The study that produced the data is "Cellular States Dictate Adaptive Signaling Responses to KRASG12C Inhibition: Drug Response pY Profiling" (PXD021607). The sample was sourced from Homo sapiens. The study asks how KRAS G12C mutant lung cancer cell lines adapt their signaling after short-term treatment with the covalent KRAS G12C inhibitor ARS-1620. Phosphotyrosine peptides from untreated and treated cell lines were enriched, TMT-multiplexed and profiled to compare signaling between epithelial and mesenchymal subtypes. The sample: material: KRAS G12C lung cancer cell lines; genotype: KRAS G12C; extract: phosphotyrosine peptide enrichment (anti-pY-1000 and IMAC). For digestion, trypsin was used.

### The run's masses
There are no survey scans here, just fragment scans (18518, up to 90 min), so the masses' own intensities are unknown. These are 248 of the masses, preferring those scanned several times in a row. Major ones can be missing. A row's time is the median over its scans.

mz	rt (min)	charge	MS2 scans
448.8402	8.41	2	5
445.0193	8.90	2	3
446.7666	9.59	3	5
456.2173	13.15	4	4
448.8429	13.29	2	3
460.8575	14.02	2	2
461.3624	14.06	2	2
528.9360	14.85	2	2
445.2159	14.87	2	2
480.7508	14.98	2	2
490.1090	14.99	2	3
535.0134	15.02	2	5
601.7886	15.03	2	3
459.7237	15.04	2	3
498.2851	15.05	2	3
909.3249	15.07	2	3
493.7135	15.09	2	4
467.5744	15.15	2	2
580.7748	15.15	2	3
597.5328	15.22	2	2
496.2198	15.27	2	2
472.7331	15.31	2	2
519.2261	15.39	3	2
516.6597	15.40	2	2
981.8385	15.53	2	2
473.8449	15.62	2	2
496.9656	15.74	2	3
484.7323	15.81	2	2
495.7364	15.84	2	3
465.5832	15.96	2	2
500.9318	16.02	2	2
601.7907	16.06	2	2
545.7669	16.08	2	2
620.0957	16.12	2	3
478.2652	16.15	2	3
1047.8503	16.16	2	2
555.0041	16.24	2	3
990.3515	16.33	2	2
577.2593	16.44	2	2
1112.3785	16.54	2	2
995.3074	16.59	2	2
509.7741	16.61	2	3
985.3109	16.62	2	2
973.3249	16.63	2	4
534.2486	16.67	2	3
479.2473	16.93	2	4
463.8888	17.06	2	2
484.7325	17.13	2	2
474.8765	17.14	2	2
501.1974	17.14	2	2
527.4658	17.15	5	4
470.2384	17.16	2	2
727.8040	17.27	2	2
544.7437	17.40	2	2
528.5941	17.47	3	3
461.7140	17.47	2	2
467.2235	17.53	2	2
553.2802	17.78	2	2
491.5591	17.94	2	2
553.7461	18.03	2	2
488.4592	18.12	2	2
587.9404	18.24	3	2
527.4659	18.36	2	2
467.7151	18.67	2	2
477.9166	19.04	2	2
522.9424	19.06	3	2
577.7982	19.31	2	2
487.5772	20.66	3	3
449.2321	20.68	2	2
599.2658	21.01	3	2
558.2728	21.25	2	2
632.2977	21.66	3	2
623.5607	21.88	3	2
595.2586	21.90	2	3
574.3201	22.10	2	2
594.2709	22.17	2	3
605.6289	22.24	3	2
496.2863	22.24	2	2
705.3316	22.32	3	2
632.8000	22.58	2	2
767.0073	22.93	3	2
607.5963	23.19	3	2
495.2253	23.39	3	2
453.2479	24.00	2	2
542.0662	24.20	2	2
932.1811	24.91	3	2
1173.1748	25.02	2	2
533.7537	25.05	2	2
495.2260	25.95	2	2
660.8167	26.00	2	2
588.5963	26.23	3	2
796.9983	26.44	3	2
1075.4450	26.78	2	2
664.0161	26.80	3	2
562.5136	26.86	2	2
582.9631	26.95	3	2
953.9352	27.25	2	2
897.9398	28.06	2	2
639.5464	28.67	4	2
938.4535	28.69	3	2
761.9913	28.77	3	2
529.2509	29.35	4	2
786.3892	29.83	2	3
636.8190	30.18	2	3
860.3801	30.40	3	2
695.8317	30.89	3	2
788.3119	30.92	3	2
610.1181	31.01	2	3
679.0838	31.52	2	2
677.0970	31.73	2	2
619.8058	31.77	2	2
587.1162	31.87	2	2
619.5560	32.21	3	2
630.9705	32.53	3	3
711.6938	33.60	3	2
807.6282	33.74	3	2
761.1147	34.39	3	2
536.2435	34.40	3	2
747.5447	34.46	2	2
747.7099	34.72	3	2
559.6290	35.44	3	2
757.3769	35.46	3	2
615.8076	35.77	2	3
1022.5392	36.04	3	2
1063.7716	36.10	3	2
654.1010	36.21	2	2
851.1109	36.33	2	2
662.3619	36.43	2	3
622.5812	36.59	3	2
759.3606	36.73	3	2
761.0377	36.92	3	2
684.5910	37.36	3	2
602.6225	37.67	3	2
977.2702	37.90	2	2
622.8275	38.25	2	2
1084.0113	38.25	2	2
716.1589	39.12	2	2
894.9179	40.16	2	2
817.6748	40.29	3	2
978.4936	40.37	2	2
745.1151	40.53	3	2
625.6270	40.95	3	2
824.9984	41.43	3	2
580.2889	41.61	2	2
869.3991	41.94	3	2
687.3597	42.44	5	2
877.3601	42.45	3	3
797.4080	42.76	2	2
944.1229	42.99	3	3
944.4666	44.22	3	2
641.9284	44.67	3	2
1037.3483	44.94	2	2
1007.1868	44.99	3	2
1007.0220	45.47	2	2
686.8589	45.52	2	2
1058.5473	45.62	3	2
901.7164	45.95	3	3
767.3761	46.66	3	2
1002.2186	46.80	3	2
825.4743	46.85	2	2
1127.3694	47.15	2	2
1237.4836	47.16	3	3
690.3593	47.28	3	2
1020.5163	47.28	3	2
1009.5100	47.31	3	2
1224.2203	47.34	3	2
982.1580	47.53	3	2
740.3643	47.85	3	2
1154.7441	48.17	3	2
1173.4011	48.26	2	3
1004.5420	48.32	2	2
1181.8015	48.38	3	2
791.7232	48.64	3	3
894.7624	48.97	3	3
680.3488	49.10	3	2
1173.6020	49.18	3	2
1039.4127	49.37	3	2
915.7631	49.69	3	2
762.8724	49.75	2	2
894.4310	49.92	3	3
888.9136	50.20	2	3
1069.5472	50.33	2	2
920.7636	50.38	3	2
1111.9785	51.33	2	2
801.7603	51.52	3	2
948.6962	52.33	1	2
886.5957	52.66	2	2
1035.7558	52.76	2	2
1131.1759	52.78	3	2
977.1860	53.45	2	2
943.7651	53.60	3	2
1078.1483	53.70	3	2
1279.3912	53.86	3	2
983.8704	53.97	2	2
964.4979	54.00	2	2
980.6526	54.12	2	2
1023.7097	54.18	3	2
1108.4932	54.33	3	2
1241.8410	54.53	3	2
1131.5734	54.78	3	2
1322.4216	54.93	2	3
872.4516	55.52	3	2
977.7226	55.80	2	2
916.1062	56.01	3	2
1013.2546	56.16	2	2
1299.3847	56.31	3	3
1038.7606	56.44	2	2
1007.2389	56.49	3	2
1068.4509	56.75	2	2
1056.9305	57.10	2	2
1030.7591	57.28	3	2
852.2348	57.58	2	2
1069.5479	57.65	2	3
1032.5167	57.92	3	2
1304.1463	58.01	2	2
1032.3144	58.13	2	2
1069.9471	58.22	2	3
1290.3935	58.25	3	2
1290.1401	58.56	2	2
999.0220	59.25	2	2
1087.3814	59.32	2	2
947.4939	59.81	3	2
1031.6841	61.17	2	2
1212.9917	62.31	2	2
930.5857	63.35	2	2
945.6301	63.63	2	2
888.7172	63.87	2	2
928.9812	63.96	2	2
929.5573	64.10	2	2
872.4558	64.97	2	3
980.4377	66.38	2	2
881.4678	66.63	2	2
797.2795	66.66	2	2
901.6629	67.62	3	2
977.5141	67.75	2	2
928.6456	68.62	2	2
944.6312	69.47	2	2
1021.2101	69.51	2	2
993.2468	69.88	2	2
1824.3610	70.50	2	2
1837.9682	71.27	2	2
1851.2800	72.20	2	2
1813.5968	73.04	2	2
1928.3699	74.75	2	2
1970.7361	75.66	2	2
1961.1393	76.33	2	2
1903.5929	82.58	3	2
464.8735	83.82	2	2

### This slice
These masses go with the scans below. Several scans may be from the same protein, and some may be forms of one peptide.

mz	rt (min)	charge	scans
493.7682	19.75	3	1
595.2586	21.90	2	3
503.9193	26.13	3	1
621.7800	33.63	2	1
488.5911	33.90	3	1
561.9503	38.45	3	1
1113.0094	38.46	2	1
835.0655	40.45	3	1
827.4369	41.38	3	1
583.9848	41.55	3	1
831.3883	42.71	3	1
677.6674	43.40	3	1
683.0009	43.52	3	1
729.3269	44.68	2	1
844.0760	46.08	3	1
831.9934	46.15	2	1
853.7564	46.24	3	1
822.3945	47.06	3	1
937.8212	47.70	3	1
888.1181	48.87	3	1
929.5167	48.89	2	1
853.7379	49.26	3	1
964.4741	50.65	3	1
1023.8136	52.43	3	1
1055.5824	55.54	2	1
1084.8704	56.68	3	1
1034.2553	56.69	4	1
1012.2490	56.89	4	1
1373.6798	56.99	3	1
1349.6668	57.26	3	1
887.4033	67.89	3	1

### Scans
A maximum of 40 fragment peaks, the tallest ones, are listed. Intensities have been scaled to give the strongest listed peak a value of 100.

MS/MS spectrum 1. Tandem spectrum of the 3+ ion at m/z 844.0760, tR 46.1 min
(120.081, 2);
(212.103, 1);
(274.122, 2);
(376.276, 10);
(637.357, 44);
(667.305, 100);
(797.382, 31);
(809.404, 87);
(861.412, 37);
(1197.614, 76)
Assignments: [(376.276, "y1 +K[TMT6plex]"), (637.357, "y3 +C[Carbamidomethyl]T"), (809.404, "y5 +GD"), (1197.614, "y8 +FLQ"), (667.305, "b8^2"), (797.382, "b10^2 +FL"), (861.412, "b11^2 +Q"), (120.081, "imm. F")]
Leading candidate: [TMT6plex]-YY[Phospho]RPTEVDFLQGDC[Carbamidomethyl]TK[TMT6plex]
Match confidence: low, 50%
Runners-up: [TMT6plex]-Y[Phospho]YRPTEVDFLQGDC[Carbamidomethyl]TK[TMT6plex], low, 40%
These differ only in where the modification sits.

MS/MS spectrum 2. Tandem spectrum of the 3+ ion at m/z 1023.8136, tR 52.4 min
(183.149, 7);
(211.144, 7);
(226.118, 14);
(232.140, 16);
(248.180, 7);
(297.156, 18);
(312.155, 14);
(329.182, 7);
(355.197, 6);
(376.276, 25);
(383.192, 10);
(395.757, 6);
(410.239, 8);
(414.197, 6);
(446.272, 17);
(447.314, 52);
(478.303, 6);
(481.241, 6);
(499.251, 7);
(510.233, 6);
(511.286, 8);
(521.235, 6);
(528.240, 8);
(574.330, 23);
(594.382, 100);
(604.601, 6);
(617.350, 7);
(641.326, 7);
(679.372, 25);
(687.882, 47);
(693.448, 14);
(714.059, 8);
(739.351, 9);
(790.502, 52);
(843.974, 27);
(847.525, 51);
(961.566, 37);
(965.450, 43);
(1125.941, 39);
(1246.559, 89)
Assignments: nothing assigned
Leading candidate: unidentified

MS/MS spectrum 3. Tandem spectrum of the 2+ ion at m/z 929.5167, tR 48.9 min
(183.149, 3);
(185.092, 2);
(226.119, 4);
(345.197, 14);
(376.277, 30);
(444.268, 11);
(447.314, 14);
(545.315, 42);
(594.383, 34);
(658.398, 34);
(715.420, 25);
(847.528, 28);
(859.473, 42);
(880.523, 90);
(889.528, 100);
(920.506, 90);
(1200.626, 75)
Assignments: [(376.277, "y1 +K[TMT6plex]"), (1200.626, "y9"), (345.197, "b1 +[TMT6plex]-D"), (444.268, "b2 +V"), (545.315, "b3 +T"), (658.398, "b4 +I"), (715.420, "b5 +G"), (859.473, "b7 +GS"), (880.523, "precursor-H3PO4^2"), (920.506, "precursor-H2O^2")]
Leading candidate: [TMT6plex]-DVTIGGSAPIY[Phospho]VK[TMT6plex]
Match confidence: high, 90%

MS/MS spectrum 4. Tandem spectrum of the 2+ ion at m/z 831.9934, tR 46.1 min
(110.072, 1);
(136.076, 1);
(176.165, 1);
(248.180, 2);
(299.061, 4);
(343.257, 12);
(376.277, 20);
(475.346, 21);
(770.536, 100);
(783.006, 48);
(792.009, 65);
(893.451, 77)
Assignments: [(376.277, "y1 +K[TMT6plex]"), (475.346, "y2 +V"), (770.536, "y5 +PVV"), (343.257, "b1 +[TMT6plex]-L"), (893.451, "b5"), (783.006, "precursor-H3PO4^2"), (110.072, "imm. H"), (136.076, "imm. Y")]
Leading candidate: [TMT6plex]-LHY[Phospho]GLPVVVK[TMT6plex]
Match confidence: high, 90%

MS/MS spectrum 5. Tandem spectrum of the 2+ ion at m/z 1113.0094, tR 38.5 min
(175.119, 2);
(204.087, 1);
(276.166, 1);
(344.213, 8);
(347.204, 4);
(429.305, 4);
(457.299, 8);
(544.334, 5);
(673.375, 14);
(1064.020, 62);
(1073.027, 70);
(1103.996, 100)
Assignments: [(175.119, "y1 +R"), (276.166, "y2 +T"), (347.204, "y3 +A"), (344.213, "b1 +[TMT6plex]-N"), (457.299, "b2 +L"), (544.334, "b3 +S"), (673.375, "b4 +E"), (429.305, "a2"), (1064.020, "precursor-H3PO4^2"), (1103.996, "precursor-H2O^2")]
Leading candidate: [TMT6plex]-NLSEGNNANY[Phospho]TEYVATR
Match confidence: low, 45%
Runners-up: [TMT6plex]-NLSEGNNANYTEY[Phospho]VATR, very low, 35%; [TMT6plex]-NLSEGNNANYT[Phospho]EYVATR, very low, 10%
These differ only in where the modification sits.

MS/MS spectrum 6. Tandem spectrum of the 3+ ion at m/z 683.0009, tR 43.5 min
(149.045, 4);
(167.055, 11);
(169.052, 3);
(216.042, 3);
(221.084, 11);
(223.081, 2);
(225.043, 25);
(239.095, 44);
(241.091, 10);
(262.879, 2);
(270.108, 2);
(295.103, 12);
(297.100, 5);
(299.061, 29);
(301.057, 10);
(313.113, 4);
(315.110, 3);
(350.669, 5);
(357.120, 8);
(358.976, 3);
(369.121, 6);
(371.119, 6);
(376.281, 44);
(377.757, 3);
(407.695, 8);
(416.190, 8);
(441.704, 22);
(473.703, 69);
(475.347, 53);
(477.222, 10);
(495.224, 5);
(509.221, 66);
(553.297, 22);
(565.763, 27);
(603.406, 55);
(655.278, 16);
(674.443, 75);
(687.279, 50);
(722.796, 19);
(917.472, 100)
Assignments: [(376.281, "y1 +K[TMT6plex]"), (475.347, "y2 +V"), (603.406, "y3 +Q"), (674.443, "y4 +A"), (917.472, "y5 +Y[Phospho]"), (553.297, "b3 +[TMT6plex]-EGH"), (350.669, "b4^2 +M[Oxidation]"), (416.190, "b5^2 +M"), (473.703, "b6^2 +D"), (509.221, "b7^2 +A"), (565.763, "b8^2 +L"), (687.279, "b9^2 +Y[Phospho]"), (722.796, "b10^2 +A"), (357.120, "internal LY[Phospho]"), (216.042, "imm. Y(ph)")]
Leading candidate: [TMT6plex]-EGHM[Oxidation]MDALY[Phospho]AQVK[TMT6plex]
Match confidence: high, 90%
Runners-up: [TMT6plex]-EGHMM[Oxidation]DALY[Phospho]AQVK[TMT6plex], very low, 10%
These differ only in where the modification sits.

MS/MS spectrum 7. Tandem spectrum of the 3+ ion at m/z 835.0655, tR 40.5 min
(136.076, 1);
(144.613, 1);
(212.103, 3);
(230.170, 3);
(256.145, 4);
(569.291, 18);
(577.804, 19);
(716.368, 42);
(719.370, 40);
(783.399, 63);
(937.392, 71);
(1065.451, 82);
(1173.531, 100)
Assignments: [(716.368, "y7"), (577.804, "y11^2"), (719.370, "y13^2 +PW"), (783.399, "y14^2 +Q"), (937.392, "b5"), (1065.451, "b6 +Q"), (569.291, "y11-NH3^2"), (212.103, "internal PN"), (136.076, "imm. Y"), (230.170, "cleaved tag")]
Leading candidate: [TMT6plex]-TY[Phospho]SFEQPWPNARPATQSGR selected as M+1
Match confidence: low, 55%
Runners-up: something unlisted, low, 45%

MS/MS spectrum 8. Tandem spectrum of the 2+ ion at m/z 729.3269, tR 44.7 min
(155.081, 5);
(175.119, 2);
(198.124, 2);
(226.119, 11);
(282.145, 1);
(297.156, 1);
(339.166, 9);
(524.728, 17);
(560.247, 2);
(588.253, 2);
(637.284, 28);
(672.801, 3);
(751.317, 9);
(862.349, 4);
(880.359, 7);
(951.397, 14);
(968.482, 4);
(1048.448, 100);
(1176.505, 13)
Assignments: [(175.119, "y1 +R"), (588.253, "y4 +GY[Phospho]I"), (751.317, "y5 +Y"), (880.359, "y6 +E"), (951.397, "y7 +A"), (1048.448, "y8 +P"), (524.728, "y8^2"), (560.247, "y9^2 +A"), (1176.505, "y10 +G"), (637.284, "y11^2 +P"), (672.801, "y12^2 +A"), (282.145, "b3 +[Acetyl]-AAP"), (339.166, "b4 +G"), (862.349, "y6-H2O"), (155.081, "internal PG"), (226.119, "internal APG"), (297.156, "internal APGA")]
Leading candidate: [Acetyl]-AAPGAPAEYGY[Phospho]IR
Match confidence: high, 95%

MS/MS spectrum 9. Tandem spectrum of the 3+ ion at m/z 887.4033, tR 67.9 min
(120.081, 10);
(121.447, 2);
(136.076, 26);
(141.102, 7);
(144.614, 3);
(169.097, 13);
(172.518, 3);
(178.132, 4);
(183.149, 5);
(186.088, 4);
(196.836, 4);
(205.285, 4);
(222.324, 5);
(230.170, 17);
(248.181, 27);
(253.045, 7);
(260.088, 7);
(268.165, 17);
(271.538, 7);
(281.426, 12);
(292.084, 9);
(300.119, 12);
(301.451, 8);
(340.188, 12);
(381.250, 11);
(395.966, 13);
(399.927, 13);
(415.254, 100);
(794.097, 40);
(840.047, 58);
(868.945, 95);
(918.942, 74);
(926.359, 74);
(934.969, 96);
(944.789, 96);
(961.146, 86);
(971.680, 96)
Assignments: nothing assigned
Leading candidate: not identified

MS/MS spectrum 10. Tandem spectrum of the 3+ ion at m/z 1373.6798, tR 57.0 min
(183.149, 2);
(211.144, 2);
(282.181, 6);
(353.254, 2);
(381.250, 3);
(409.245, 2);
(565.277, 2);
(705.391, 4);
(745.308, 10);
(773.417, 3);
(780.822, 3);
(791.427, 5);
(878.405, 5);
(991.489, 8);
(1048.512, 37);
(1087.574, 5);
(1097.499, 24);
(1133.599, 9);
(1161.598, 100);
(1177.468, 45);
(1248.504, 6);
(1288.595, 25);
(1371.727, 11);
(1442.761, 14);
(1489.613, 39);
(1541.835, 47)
Assignments: [(565.277, "y5"), (1177.468, "y10"), (1248.504, "y11 +A"), (1489.613, "y14 +PGS"), (745.308, "y14^2"), (780.822, "y15^2 +A"), (1097.499, "y22^2"), (1288.595, "y26^2"), (878.405, "b7"), (991.489, "b8 +I"), (1048.512, "b9 +G"), (1161.598, "b10 +I"), (1371.727, "b12 +PI"), (1442.761, "b13 +A"), (1541.835, "b14 +V"), (1133.599, "a10"), (183.149, "internal IP-CO"), (211.144, "internal IP"), (282.181, "internal PIA"), (381.250, "internal IGIP"), (409.245, "internal PPTI")]
Leading candidate: [TMT6plex]-ENSGSSSIGIPIAVPTPSPPTIGPAAPGSAPGSQY[Phospho]GTMTR selected as M+2
Match confidence: high, 90%

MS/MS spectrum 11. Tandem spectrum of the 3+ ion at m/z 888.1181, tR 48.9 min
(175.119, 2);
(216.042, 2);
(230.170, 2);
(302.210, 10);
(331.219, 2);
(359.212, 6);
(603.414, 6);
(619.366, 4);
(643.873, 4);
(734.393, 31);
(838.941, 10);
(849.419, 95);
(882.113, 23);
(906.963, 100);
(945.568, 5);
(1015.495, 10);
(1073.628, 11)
Assignments: [(175.119, "y1 +R"), (603.414, "y3 +K[TMT6plex]A"), (302.210, "y3^2"), (945.568, "y6 +NLD"), (1073.628, "y7 +Q"), (643.873, "y9^2 +NV"), (906.963, "y13^2"), (359.212, "b1 +[TMT6plex]-E"), (619.366, "b3 +LF"), (734.393, "b4 +D"), (849.419, "b5 +D"), (1015.495, "b7-H2O"), (331.219, "a1"), (882.113, "precursor-NH3^3"), (216.042, "imm. Y(ph)"), (230.170, "cleaved tag")]
Leading candidate: [TMT6plex]-ELFDDPSY[Phospho]VNVQNLDK[TMT6plex]AR selected as M+1
Match confidence: high, 85%
Runners-up: [TMT6plex]-ELFDDPS[Phospho]YVNVQNLDK[TMT6plex]AR selected as M+1, very low, 15%
These differ only in where the modification sits.

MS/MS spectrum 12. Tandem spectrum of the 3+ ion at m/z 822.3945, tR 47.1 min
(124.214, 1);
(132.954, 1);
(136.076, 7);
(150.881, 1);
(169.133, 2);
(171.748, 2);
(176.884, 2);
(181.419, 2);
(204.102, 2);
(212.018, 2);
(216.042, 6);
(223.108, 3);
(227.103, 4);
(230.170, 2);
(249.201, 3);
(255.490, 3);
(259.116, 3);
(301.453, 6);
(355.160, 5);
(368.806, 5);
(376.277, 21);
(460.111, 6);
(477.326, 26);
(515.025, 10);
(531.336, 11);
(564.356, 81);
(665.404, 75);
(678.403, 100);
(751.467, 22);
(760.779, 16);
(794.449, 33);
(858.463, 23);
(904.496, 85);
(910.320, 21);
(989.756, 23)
Assignments: [(376.277, "y1 +K[TMT6plex]"), (477.326, "y2 +T"), (564.356, "y3 +S"), (665.404, "y4 +T"), (794.449, "y5 +E"), (531.336, "b3 +[TMT6plex]-ITS"), (678.403, "b4 +F"), (904.496, "b6 +PE"), (227.103, "internal PE"), (136.076, "imm. Y"), (216.042, "imm. Y(ph)"), (230.170, "cleaved tag")]
Leading candidate: [TMT6plex]-ITSFPESEGY[Phospho]SYETSTK[TMT6plex] selected as M+1
Match confidence: low, 45%
Runners-up: [TMT6plex]-ITSFPESEGYSY[Phospho]ETSTK[TMT6plex] selected as M+1, very low, 25%; [TMT6plex]-ITSFPESEGYS[Phospho]YETSTK[TMT6plex] selected as M+1, very low, 25%; [TMT6plex]-ITSFPES[Phospho]EGYSYETSTK[TMT6plex] selected as M+1, very low, 5%
These differ only in where the modification sits.

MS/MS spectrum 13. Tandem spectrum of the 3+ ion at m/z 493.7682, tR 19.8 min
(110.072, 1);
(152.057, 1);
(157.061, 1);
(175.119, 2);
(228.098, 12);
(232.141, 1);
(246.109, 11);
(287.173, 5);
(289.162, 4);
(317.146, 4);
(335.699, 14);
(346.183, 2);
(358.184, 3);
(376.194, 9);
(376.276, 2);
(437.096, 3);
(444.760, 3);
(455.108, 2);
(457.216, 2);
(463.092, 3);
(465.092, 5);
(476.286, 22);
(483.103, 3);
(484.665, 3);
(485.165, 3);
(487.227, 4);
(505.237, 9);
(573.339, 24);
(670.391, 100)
Assignments: nothing assigned
Leading candidate: unassigned

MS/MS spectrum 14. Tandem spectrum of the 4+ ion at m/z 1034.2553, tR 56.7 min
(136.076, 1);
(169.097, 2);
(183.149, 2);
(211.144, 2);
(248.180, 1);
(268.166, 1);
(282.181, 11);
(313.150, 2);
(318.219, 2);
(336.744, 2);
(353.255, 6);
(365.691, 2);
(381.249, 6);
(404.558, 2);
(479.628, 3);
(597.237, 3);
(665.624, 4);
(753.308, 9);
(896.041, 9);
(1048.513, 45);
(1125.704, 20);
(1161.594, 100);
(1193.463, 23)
Assignments: [(1193.463, "y10"), (597.237, "y10^2"), (753.308, "y14^2"), (1048.513, "b9"), (1161.594, "b10 +I"), (169.097, "internal PA"), (183.149, "internal IP-CO"), (211.144, "internal IP"), (268.166, "internal GIP"), (282.181, "internal PIA"), (313.150, "internal APGS"), (381.249, "internal IGIP"), (136.076, "imm. Y")]
Leading candidate: [TMT6plex]-ENSGSSSIGIPIAVPTPSPPTIGPAAPGSAPGSQY[Phospho]GTM[Oxidation]TR selected as M+1
Match confidence: low, 55%
Runners-up: something unlisted, low, 45%

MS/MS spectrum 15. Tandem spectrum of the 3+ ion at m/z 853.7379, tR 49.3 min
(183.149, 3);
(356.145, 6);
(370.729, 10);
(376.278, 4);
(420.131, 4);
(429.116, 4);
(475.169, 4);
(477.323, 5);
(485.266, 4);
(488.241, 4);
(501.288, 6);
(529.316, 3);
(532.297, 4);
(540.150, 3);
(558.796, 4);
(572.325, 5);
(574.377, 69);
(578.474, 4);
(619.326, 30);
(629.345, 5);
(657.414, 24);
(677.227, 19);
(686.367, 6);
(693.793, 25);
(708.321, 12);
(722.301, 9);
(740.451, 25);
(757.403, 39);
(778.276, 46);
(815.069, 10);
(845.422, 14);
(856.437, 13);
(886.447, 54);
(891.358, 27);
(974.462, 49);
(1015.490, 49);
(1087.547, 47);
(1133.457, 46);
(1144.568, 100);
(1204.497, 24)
Assignments: [(376.278, "y1 +K[TMT6plex]"), (477.323, "y2 +T"), (574.377, "y3 +P"), (856.437, "y5 +TT[Phospho]"), (485.266, "y6^2 +L"), (558.796, "y7^2 +F"), (501.288, "b3 +[TMT6plex]-AAE"), (572.325, "b4 +A"), (629.345, "b5 +G"), (686.367, "b6 +G"), (757.403, "b7 +A"), (886.447, "b8 +E"), (1015.490, "b9 +E"), (657.414, "y4-H3PO4"), (429.116, "internal QY[Phospho]G")]
Leading candidate: [TMT6plex]-AAEAGGAEEQY[Phospho]GFLTT[Phospho]PTK[TMT6plex]
Match confidence: high, 95%

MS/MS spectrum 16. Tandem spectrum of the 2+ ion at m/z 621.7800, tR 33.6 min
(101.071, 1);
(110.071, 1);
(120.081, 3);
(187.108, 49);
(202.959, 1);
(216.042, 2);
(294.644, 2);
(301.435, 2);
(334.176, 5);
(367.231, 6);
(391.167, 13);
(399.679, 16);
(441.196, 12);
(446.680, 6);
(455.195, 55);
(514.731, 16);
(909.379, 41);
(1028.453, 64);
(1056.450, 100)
Assignments: [(187.108, "y2 +PA"), (334.176, "y3 +F"), (367.231, "b1 +[TMT6plex]-H"), (391.167, "b4^2 +Y[Phospho]GN"), (909.379, "b5 +Q"), (455.195, "b5^2"), (1056.450, "b6 +F"), (446.680, "b5-NH3^2"), (1028.453, "a6"), (101.071, "imm. Q"), (110.071, "imm. H"), (120.081, "imm. F"), (216.042, "imm. Y(ph)")]
Leading candidate: [TMT6plex]-HY[Phospho]GNQFPA
Match confidence: very high, 98%

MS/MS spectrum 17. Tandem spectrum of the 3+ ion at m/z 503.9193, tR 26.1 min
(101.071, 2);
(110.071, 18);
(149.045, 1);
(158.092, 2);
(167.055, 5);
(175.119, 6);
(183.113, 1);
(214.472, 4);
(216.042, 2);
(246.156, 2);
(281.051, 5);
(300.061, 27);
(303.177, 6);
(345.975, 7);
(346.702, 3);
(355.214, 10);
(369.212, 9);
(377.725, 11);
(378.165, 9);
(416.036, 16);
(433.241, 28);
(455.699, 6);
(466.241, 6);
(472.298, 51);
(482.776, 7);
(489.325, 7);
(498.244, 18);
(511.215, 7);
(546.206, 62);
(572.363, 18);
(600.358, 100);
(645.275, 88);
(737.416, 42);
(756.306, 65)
Assignments: [(175.119, "y1 +R"), (246.156, "y2 +A"), (303.177, "y3 +G"), (546.206, "y4 +Y[Phospho]"), (645.275, "y5 +V"), (455.699, "y7^2 +HQ"), (472.298, "b2 +[TMT6plex]-LE"), (600.358, "b3 +Q"), (737.416, "b4 +H"), (369.212, "b4^2"), (433.241, "b5^2 +Q"), (482.776, "b6^2 +V"), (158.092, "y1-NH3"), (756.306, "y6-NH3"), (511.215, "y8-NH3^2"), (572.363, "a3"), (498.244, "precursor-NH3^3"), (101.071, "imm. Q"), (110.071, "imm. H"), (216.042, "imm. Y(ph)")]
Leading candidate: [TMT6plex]-LEQHQVY[Phospho]GAR
Match confidence: very high, 99%

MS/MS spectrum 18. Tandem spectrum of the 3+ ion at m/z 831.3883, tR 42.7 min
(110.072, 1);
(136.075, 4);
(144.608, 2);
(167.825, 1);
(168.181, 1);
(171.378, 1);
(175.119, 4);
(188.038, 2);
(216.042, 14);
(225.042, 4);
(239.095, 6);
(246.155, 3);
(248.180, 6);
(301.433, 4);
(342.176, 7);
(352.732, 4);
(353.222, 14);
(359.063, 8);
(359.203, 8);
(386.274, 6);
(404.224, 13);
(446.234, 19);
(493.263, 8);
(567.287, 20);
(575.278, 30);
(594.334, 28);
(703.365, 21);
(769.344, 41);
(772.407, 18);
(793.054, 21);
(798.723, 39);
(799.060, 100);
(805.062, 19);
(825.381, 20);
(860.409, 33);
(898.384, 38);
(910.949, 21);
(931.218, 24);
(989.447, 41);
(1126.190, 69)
Assignments: [(175.119, "y1 +R"), (359.203, "y3 +PS"), (446.234, "y4 +S"), (575.278, "y5 +E"), (860.409, "y8 +GLD"), (989.447, "y9 +E"), (386.274, "b1 +[TMT6plex]-R"), (342.176, "y3-NH3"), (353.222, "b4-H3PO4^2"), (493.263, "b6-H2O^2"), (703.365, "b10-H3PO4^2"), (798.723, "precursor-H3PO4^3"), (825.381, "precursor-H2O^3"), (110.072, "imm. H"), (136.075, "imm. Y"), (216.042, "imm. Y(ph)"), (799.060, "precursor-H3PO4^3 iso1")]
Leading candidate: [TMT6plex]-RIS[Phospho]HSLY[Phospho]SGIEGLDESPSR
Match confidence: very low, 35%
Runners-up: [TMT6plex]-RIS[Phospho]HS[Phospho]LYSGIEGLDESPSR, very low, 30%; [TMT6plex]-RISHSLY[Phospho]S[Phospho]GIEGLDESPSR, very low, 10%; [TMT6plex]-RISHS[Phospho]LY[Phospho]SGIEGLDESPSR, very low, 5%; something unlisted, very low, 20%
These differ only in where the modification sits.

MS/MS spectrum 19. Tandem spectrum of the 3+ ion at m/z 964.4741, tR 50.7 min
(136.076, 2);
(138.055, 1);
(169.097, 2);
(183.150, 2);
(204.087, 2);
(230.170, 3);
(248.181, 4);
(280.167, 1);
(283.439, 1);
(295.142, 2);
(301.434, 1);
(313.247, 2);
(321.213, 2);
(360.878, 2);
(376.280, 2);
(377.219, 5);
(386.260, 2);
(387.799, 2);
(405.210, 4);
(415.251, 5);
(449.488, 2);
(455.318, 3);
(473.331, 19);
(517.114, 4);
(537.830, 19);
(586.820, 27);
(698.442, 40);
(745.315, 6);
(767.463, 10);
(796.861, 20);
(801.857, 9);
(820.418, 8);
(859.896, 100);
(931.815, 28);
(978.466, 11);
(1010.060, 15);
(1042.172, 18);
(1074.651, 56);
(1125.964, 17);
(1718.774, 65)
Assignments: [(376.280, "y1 +K[TMT6plex]"), (473.331, "y2 +P"), (698.442, "y4 +PQ"), (586.820, "y8^2"), (978.466, "b6"), (1718.774, "b12"), (859.896, "b12^2"), (455.318, "y2-H2O"), (767.463, "y5-H3PO4"), (1074.651, "y8-H3PO4"), (537.830, "y8-H3PO4^2"), (745.315, "b10-NH3^2"), (801.857, "b11-NH3^2"), (136.076, "imm. Y"), (230.170, "cleaved tag")]
Leading candidate: [TMT6plex]-MESMNRPY[Phospho]TSLVPPLS[Phospho]PQPK[TMT6plex] selected as M+1
Match confidence: high, 85%
Runners-up: something unlisted, very low, 15%

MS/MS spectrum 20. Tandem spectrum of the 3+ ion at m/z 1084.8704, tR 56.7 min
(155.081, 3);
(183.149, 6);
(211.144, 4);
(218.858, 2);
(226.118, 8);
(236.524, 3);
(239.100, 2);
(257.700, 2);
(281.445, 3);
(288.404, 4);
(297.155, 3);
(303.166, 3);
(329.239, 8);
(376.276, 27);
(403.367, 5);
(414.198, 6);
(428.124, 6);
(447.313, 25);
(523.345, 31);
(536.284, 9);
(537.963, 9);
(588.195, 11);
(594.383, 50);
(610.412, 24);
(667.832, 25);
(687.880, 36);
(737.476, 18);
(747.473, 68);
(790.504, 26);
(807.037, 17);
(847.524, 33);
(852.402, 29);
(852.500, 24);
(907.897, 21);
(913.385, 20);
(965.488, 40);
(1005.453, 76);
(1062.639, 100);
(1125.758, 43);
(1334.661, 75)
Assignments: [(376.276, "y1 +K[TMT6plex]"), (523.345, "y2 +F"), (737.476, "y4 +TI"), (852.500, "y5 +D"), (1062.639, "y7 +PI"), (329.239, "b1 +[TMT6plex]-V"), (610.412, "b4 +PLA"), (747.473, "b5 +H"), (1334.661, "b10"), (667.832, "b10^2"), (183.149, "internal PL-CO"), (211.144, "internal PL"), (588.195, "internal PEDMD")]
Leading candidate: [TMT6plex]-VPLAHPEDMDPSDNY[Phospho]AEPIDTIFK[TMT6plex]
Match confidence: moderate, 80%
Runners-up: [TMT6plex]-VPLAHPEDMDPS[Phospho]DNYAEPIDTIFK[TMT6plex], very low, 5%
These differ only in where the modification sits.

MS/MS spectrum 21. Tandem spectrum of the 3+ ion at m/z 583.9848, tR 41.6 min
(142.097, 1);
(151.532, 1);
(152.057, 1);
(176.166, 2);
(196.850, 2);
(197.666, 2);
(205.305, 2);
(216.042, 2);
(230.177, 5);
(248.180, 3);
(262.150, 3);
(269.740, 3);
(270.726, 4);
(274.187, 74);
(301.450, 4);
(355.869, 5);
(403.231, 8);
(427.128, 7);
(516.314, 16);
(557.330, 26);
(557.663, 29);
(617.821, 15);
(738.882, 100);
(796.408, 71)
Assignments: [(274.187, "y2 +VR"), (403.231, "y3 +E"), (516.314, "y4 +L"), (617.821, "b5^2"), (738.882, "b7^2 +LE"), (216.042, "imm. Y(ph)")]
Leading candidate: [TMT6plex]-QK[TMT6plex]Y[Phospho]FELEVR
Match confidence: very low, 30%
Runners-up: something unlisted, moderate, 70%

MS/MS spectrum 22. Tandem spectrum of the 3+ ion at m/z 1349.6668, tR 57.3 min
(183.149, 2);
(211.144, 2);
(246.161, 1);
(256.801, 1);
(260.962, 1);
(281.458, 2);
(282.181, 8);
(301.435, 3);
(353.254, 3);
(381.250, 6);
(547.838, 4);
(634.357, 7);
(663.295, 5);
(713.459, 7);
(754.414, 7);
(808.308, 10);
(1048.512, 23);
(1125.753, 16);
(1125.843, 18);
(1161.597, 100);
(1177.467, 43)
Assignments: [(808.308, "y6"), (1177.467, "y10"), (1048.512, "b9"), (1161.597, "b10 +I"), (183.149, "internal IP-CO"), (211.144, "internal IP"), (282.181, "internal PIA"), (381.250, "internal IGIP")]
Leading candidate: [TMT6plex]-ENSGSSSIGIPIAVPTPSPPTIGPAPGSAPGSQY[Phospho]GTMTR selected as M+1
Match confidence: low, 55%
Runners-up: something unlisted, low, 45%

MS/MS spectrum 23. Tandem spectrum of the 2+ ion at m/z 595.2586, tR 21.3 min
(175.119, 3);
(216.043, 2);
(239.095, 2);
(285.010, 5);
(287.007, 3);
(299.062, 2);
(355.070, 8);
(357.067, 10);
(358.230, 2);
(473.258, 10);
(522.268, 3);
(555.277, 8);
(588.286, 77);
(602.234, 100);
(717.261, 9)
Assignments: [(175.119, "y1 +R"), (602.234, "y4 +PSY[Phospho]"), (717.261, "y5 +D"), (358.230, "b1 +[TMT6plex]-Q"), (473.258, "b2 +D"), (588.286, "b3 +D"), (216.043, "imm. Y(ph)")]
Leading candidate: [TMT6plex]-QDDPSY[Phospho]R
Match confidence: high, 95%

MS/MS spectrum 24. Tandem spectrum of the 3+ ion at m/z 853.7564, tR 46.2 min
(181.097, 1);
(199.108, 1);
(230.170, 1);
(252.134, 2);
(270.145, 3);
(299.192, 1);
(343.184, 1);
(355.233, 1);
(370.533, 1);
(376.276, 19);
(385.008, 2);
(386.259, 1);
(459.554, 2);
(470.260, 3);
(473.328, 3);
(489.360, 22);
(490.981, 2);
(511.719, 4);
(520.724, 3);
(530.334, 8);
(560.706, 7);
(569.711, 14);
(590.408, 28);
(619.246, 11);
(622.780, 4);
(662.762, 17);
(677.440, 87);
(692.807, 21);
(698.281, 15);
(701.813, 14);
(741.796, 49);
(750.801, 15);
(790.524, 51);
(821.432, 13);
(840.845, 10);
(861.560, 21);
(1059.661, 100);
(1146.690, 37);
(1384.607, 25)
Assignments: [(376.276, "y1 +K[TMT6plex]"), (489.360, "y2 +L"), (590.408, "y3 +T"), (677.440, "y4 +S"), (790.524, "y5 +L"), (861.560, "y6 +A"), (1059.661, "y8 +PT"), (530.334, "y8^2"), (1146.690, "y9 +S"), (750.801, "b11^2"), (569.711, "b7-H2O^2"), (619.246, "b8-H2O^2"), (622.780, "b9-H3PO4^2"), (662.762, "b9-H2O^2"), (698.281, "b10-H2O^2"), (701.813, "b11-H3PO4^2"), (741.796, "b11-H2O^2"), (840.845, "b13-H2O^2"), (181.097, "internal PT-H2O"), (199.108, "internal PT"), (252.134, "internal PTA-H2O"), (270.145, "internal PTA"), (470.260, "internal PTALS"), (230.170, "cleaved tag")]
Leading candidate: [TMT6plex]-S[Phospho]GRDY[Phospho]STVSASPTALSTLK[TMT6plex]
Match confidence: low, 60%
Runners-up: [TMT6plex]-S[Phospho]GRDYSTVS[Phospho]ASPTALSTLK[TMT6plex], very low, 10%; [TMT6plex]-S[Phospho]GRDYST[Phospho]VSASPTALSTLK[TMT6plex], very low, 5%; [TMT6plex]-S[Phospho]GRDYS[Phospho]TVSASPTALSTLK[TMT6plex], very low, 5%; something unlisted, very low, 20%
These differ only in where the modification sits.

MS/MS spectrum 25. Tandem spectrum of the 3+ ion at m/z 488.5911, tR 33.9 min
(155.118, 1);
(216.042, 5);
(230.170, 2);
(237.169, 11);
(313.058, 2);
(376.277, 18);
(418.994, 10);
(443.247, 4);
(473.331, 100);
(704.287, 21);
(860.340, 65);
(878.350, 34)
Assignments: [(376.277, "y1 +K[TMT6plex]"), (473.331, "y2 +P"), (237.169, "y2^2"), (704.287, "b4"), (878.350, "b6 +SS"), (443.247, "b3-H2O"), (860.340, "b6-H2O"), (216.042, "imm. Y(ph)"), (230.170, "cleaved tag")]
Leading candidate: [TMT6plex]-GSSY[Phospho]SSIPK[TMT6plex]
Match confidence: high, 95%

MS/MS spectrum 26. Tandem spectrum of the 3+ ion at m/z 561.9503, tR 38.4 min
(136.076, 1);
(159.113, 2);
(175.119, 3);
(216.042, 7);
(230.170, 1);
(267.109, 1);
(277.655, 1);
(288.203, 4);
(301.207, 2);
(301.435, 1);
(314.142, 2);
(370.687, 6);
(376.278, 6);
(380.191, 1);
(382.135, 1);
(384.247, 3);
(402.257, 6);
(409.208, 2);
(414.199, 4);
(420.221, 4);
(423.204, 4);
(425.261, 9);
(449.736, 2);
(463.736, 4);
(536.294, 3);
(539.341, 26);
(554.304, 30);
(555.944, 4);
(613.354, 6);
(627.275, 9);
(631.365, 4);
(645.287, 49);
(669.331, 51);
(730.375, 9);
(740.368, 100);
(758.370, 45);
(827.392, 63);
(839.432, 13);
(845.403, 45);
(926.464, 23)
Assignments: [(175.119, "y1 +R"), (288.203, "y2 +L"), (425.261, "y3 +H"), (554.304, "y4 +E"), (277.655, "y4^2"), (669.331, "y5 +D"), (740.368, "y6 +A"), (370.687, "y6^2"), (839.432, "y7 +V"), (420.221, "y7^2"), (926.464, "y8 +S"), (463.736, "y8^2"), (301.207, "b1 +[TMT6plex]-A"), (402.257, "b2 +T"), (645.287, "b3 +Y[Phospho]"), (758.370, "b4 +L"), (845.403, "b5 +S"), (536.294, "y4-H2O"), (384.247, "b2-H2O"), (627.275, "b3-H2O"), (827.392, "b5-H2O"), (730.375, "a4"), (555.944, "precursor-H2O^3"), (267.109, "internal EH"), (380.191, "internal EHL"), (382.135, "internal DEH"), (136.076, "imm. Y"), (216.042, "imm. Y(ph)"), (230.170, "cleaved tag")]
Leading candidate: [TMT6plex]-ATY[Phospho]LSVADEHLR
Match confidence: very high, 99%

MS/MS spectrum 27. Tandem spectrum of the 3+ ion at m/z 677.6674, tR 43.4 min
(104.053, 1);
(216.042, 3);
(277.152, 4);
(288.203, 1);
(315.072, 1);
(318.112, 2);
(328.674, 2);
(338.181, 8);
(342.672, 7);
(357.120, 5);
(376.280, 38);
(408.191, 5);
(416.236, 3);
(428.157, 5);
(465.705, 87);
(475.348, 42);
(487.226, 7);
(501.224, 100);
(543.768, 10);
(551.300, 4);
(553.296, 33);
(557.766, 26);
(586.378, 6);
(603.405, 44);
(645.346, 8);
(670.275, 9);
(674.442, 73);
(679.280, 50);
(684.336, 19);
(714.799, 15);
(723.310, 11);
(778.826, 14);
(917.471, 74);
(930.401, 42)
Relative to scan 6, the neutral mass is about 16.00 Da lighter. The peaks in common include that scan's b3, y1, y2, y3, y4 and y5. Moved by the same mass, divided by the ion's charge: that scan's b4^2 to 342.672, b5^2 to 408.191, b6^2 to 465.705, b7^2 to 501.224, b8^2 to 557.766.
Assignments: [(376.280, "y1 +K[TMT6plex]"), (475.348, "y2 +V"), (603.405, "y3 +Q"), (674.442, "y4 +A"), (917.471, "y5 +Y[Phospho]"), (551.300, "y7^2 +AL"), (416.236, "b2 +[TMT6plex]-EG"), (553.296, "b3 +H"), (277.152, "b3^2"), (684.336, "b4 +M"), (342.672, "b4^2"), (408.191, "b5^2 +M"), (930.401, "b6 +D"), (465.705, "b6^2"), (501.224, "b7^2 +A"), (557.766, "b8^2 +L"), (679.280, "b9^2 +Y[Phospho]"), (714.799, "b10^2 +A"), (778.826, "b11^2 +Q"), (586.378, "y3-NH3"), (670.275, "b9-H2O^2"), (315.072, "internal Y[Phospho]A"), (318.112, "internal MDA"), (357.120, "internal LY[Phospho]"), (428.157, "internal ALY[Phospho]"), (104.053, "imm. M"), (216.042, "imm. Y(ph)")]
Leading candidate: [TMT6plex]-EGHMMDALY[Phospho]AQVK[TMT6plex]
Match confidence: very high, 99%

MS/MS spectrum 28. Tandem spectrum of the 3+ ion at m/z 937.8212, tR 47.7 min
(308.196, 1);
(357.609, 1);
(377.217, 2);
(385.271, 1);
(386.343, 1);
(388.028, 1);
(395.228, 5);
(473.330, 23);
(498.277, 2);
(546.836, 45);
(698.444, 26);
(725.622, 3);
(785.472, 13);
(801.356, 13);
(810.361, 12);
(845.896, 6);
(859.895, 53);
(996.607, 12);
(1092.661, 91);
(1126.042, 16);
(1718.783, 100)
Assignments: [(473.330, "y2 +PK[TMT6plex]"), (698.444, "y4 +PQ"), (785.472, "y5 +S"), (1092.661, "y8 +PPL"), (546.836, "y8^2"), (810.361, "b11^2"), (1718.783, "b12 +V"), (859.895, "b12^2"), (801.356, "b11-H2O^2"), (308.196, "internal PPL"), (395.228, "internal PPLS")]
Leading candidate: [TMT6plex]-MESMNRPY[Phospho]TSLVPPLSPQPK[TMT6plex] selected as M+1
Match confidence: moderate, 80%
Runners-up: something unlisted, very low, 20%

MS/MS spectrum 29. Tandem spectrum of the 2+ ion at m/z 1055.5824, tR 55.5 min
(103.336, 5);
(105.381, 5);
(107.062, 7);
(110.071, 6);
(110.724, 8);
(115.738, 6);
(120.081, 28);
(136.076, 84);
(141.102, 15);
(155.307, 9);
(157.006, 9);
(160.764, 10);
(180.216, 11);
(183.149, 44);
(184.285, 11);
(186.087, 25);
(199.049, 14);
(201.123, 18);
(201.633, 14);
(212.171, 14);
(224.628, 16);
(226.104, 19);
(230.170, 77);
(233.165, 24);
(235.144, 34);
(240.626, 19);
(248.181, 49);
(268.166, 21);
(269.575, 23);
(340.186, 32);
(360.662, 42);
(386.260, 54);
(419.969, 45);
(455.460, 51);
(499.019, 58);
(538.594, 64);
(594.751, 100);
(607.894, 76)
Assignments: nothing assigned
Leading candidate: not identified

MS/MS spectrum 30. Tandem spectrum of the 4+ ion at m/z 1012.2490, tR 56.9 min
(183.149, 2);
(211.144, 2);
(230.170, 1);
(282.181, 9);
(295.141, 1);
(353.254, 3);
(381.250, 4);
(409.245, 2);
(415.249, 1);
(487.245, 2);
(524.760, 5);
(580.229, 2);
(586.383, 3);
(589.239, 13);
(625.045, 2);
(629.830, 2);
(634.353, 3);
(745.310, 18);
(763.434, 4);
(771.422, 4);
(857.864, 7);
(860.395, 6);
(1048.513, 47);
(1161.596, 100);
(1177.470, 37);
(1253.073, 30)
Assignments: [(1177.470, "y10"), (589.239, "y10^2"), (745.310, "y14^2"), (857.864, "y17^2 +GPA"), (1253.073, "y25^2"), (1048.513, "b9"), (1161.596, "b10 +I"), (580.229, "y10-H2O^2"), (860.395, "b7-H2O"), (183.149, "internal IP-CO"), (211.144, "internal IP"), (282.181, "internal PIA"), (381.250, "internal IGIP"), (409.245, "internal PPTI"), (230.170, "cleaved tag")]
Leading candidate: [TMT6plex]-ENSGSSSIGIPIAVPTPSPPTIGPAPGSAPGSQY[Phospho]GTMTR
Match confidence: low, 60%
Runners-up: something unlisted, low, 40%

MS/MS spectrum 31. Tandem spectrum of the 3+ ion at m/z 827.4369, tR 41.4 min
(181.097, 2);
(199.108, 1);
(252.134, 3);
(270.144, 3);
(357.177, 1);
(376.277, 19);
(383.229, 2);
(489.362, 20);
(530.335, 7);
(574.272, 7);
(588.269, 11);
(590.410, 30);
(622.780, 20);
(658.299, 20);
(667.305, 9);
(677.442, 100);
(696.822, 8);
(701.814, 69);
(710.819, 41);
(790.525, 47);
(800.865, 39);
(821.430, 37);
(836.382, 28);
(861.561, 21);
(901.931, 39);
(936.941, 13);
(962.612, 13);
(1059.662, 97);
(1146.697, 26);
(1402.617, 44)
Assignments: [(376.277, "y1 +K[TMT6plex]"), (489.362, "y2 +L"), (590.410, "y3 +T"), (677.442, "y4 +S"), (790.525, "y5 +L"), (861.561, "y6 +A"), (962.612, "y7 +T"), (1059.662, "y8 +P"), (1146.697, "y9 +S"), (588.269, "b8^2"), (667.305, "b10^2 +SA"), (710.819, "b11^2 +S"), (901.931, "b15^2"), (622.780, "b9-H2O^2"), (658.299, "b10-H2O^2"), (1402.617, "b11-H2O"), (701.814, "b11-H2O^2"), (800.865, "b13-H2O^2"), (836.382, "b14-H2O^2"), (936.941, "b16-NH3^2"), (821.430, "precursor-NH3^3"), (181.097, "internal PT-H2O"), (199.108, "internal PT"), (252.134, "internal PTA-H2O"), (270.144, "internal PTA"), (357.177, "internal ASPT"), (383.229, "internal PTAL")]
Leading candidate: [TMT6plex]-SGRDY[Phospho]STVSASPTALSTLK[TMT6plex] selected as M+1
Match confidence: high, 95%

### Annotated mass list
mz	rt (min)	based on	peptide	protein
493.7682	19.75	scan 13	not assigned	-
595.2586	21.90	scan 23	[TMT6plex]-QDDPSY[Phospho]R	CTNNB1
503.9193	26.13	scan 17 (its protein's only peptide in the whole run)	[TMT6plex]-LEQHQVY[Phospho]GAR	ARHGAP32 (rests on one peptide)
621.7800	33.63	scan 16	[TMT6plex]-HY[Phospho]GNQFPA	TTYH2
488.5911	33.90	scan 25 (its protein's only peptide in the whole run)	[TMT6plex]-GSSY[Phospho]SSIPK[TMT6plex]	FLNC (rests on one peptide)
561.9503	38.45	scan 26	[TMT6plex]-ATY[Phospho]LSVADEHLR	TTYH2
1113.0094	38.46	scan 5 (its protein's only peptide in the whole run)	[TMT6plex]-NLSEGNNANY[Phospho]TEYVATR (site uncertain)	CDKL5 (rests on one peptide)
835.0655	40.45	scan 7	[TMT6plex]-TY[Phospho]SFEQPWPNARPATQSGR selected as M+1 (uncertain)	PARD3, if the peptide is right
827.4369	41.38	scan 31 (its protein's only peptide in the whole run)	[TMT6plex]-SGRDY[Phospho]STVSASPTALSTLK[TMT6plex] selected as M+1	ARHGEF5 (rests on one peptide)
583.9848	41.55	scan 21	[TMT6plex]-QK[TMT6plex]Y[Phospho]FELEVR (only a guess)	SCRIB, if the peptide is right
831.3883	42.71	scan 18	[TMT6plex]-RIS[Phospho]HSLY[Phospho]SGIEGLDESPSR (site uncertain)	PARD3
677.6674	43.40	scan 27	[TMT6plex]-EGHMMDALY[Phospho]AQVK[TMT6plex]	PARD3
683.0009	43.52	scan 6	[TMT6plex]-EGHM[Oxidation]MDALY[Phospho]AQVK[TMT6plex] (site uncertain)	PARD3
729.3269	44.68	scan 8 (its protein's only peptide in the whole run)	[Acetyl]-AAPGAPAEYGY[Phospho]IR	PKP2 (rests on one peptide)
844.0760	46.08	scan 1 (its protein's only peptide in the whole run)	[TMT6plex]-YY[Phospho]RPTEVDFLQGDC[Carbamidomethyl]TK[TMT6plex] (site uncertain)	GMDS (rests on one peptide)
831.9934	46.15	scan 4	[TMT6plex]-LHY[Phospho]GLPVVVK[TMT6plex]	CTNNB1
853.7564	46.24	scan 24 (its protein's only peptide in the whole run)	[TMT6plex]-S[Phospho]GRDY[Phospho]STVSASPTALSTLK[TMT6plex] (uncertain)	ARHGEF5, if the peptide is right (rests on one peptide)
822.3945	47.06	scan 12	[TMT6plex]-ITSFPESEGY[Phospho]SYETSTK[TMT6plex] selected as M+1 (site uncertain)	MAP1B
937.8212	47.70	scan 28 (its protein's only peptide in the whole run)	[TMT6plex]-MESMNRPY[Phospho]TSLVPPLSPQPK[TMT6plex] selected as M+1 (uncertain)	RAPH1, if the peptide is right (rests on one peptide)
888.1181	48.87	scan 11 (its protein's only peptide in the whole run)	[TMT6plex]-ELFDDPSY[Phospho]VNVQNLDK[TMT6plex]AR selected as M+1 (site uncertain)	SHC1 (rests on one peptide)
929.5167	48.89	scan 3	[TMT6plex]-DVTIGGSAPIY[Phospho]VK[TMT6plex]	PARD3
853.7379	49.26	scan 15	[TMT6plex]-AAEAGGAEEQY[Phospho]GFLTT[Phospho]PTK[TMT6plex]	MAP1B
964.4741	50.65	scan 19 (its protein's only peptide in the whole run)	[TMT6plex]-MESMNRPY[Phospho]TSLVPPLS[Phospho]PQPK[TMT6plex] selected as M+1	RAPH1 (rests on one peptide)
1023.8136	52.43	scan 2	not assigned	-
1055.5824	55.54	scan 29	not assigned	-
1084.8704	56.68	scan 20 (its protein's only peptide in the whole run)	[TMT6plex]-VPLAHPEDMDPSDNY[Phospho]AEPIDTIFK[TMT6plex] (site uncertain)	ARHGAP5 (rests on one peptide)
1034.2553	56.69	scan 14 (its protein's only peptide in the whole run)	[TMT6plex]-ENSGSSSIGIPIAVPTPSPPTIGPAAPGSAPGSQY[Phospho]GTM[Oxidation]TR selected as M+1 (uncertain)	a variant or close relative of ABI1, if the peptide is right (rests on one peptide)
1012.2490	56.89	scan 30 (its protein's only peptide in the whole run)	[TMT6plex]-ENSGSSSIGIPIAVPTPSPPTIGPAPGSAPGSQY[Phospho]GTMTR (uncertain)	ABI1, if the peptide is right (rests on one peptide)
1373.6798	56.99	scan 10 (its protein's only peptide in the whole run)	[TMT6plex]-ENSGSSSIGIPIAVPTPSPPTIGPAAPGSAPGSQY[Phospho]GTMTR selected as M+2	a variant or close relative of ABI1 (rests on one peptide)
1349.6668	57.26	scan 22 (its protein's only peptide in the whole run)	[TMT6plex]-ENSGSSSIGIPIAVPTPSPPTIGPAPGSAPGSQY[Phospho]GTMTR selected as M+1 (uncertain)	ABI1, if the peptide is right (rests on one peptide)
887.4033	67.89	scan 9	not assigned	-

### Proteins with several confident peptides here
- Scans 3, 6, 18 and 27: 3 peptides of Partitioning defective 3 homolog (PARD3, Q8TEW0). These scans cover residues 479-491, 713-731 and 1119-1131 of its 1356 residues. Scan 7 may belong here too.
- Scans 4 and 23: 2 peptides of Catenin beta-1 (CTNNB1, P35222). These scans cover residues 487-496 and 711-717 of its 781 residues.
- Scans 12 and 15: 2 peptides of Microtubule-associated protein 1B (MAP1B, P46821). These scans cover residues 1052-1070 and 2014-2030 of its 2468 residues.
- Scans 16 and 26: 2 peptides of Protein tweety homolog 2 (TTYH2, Q9BSA4). These scans cover residues 515-534 of its 534 residues.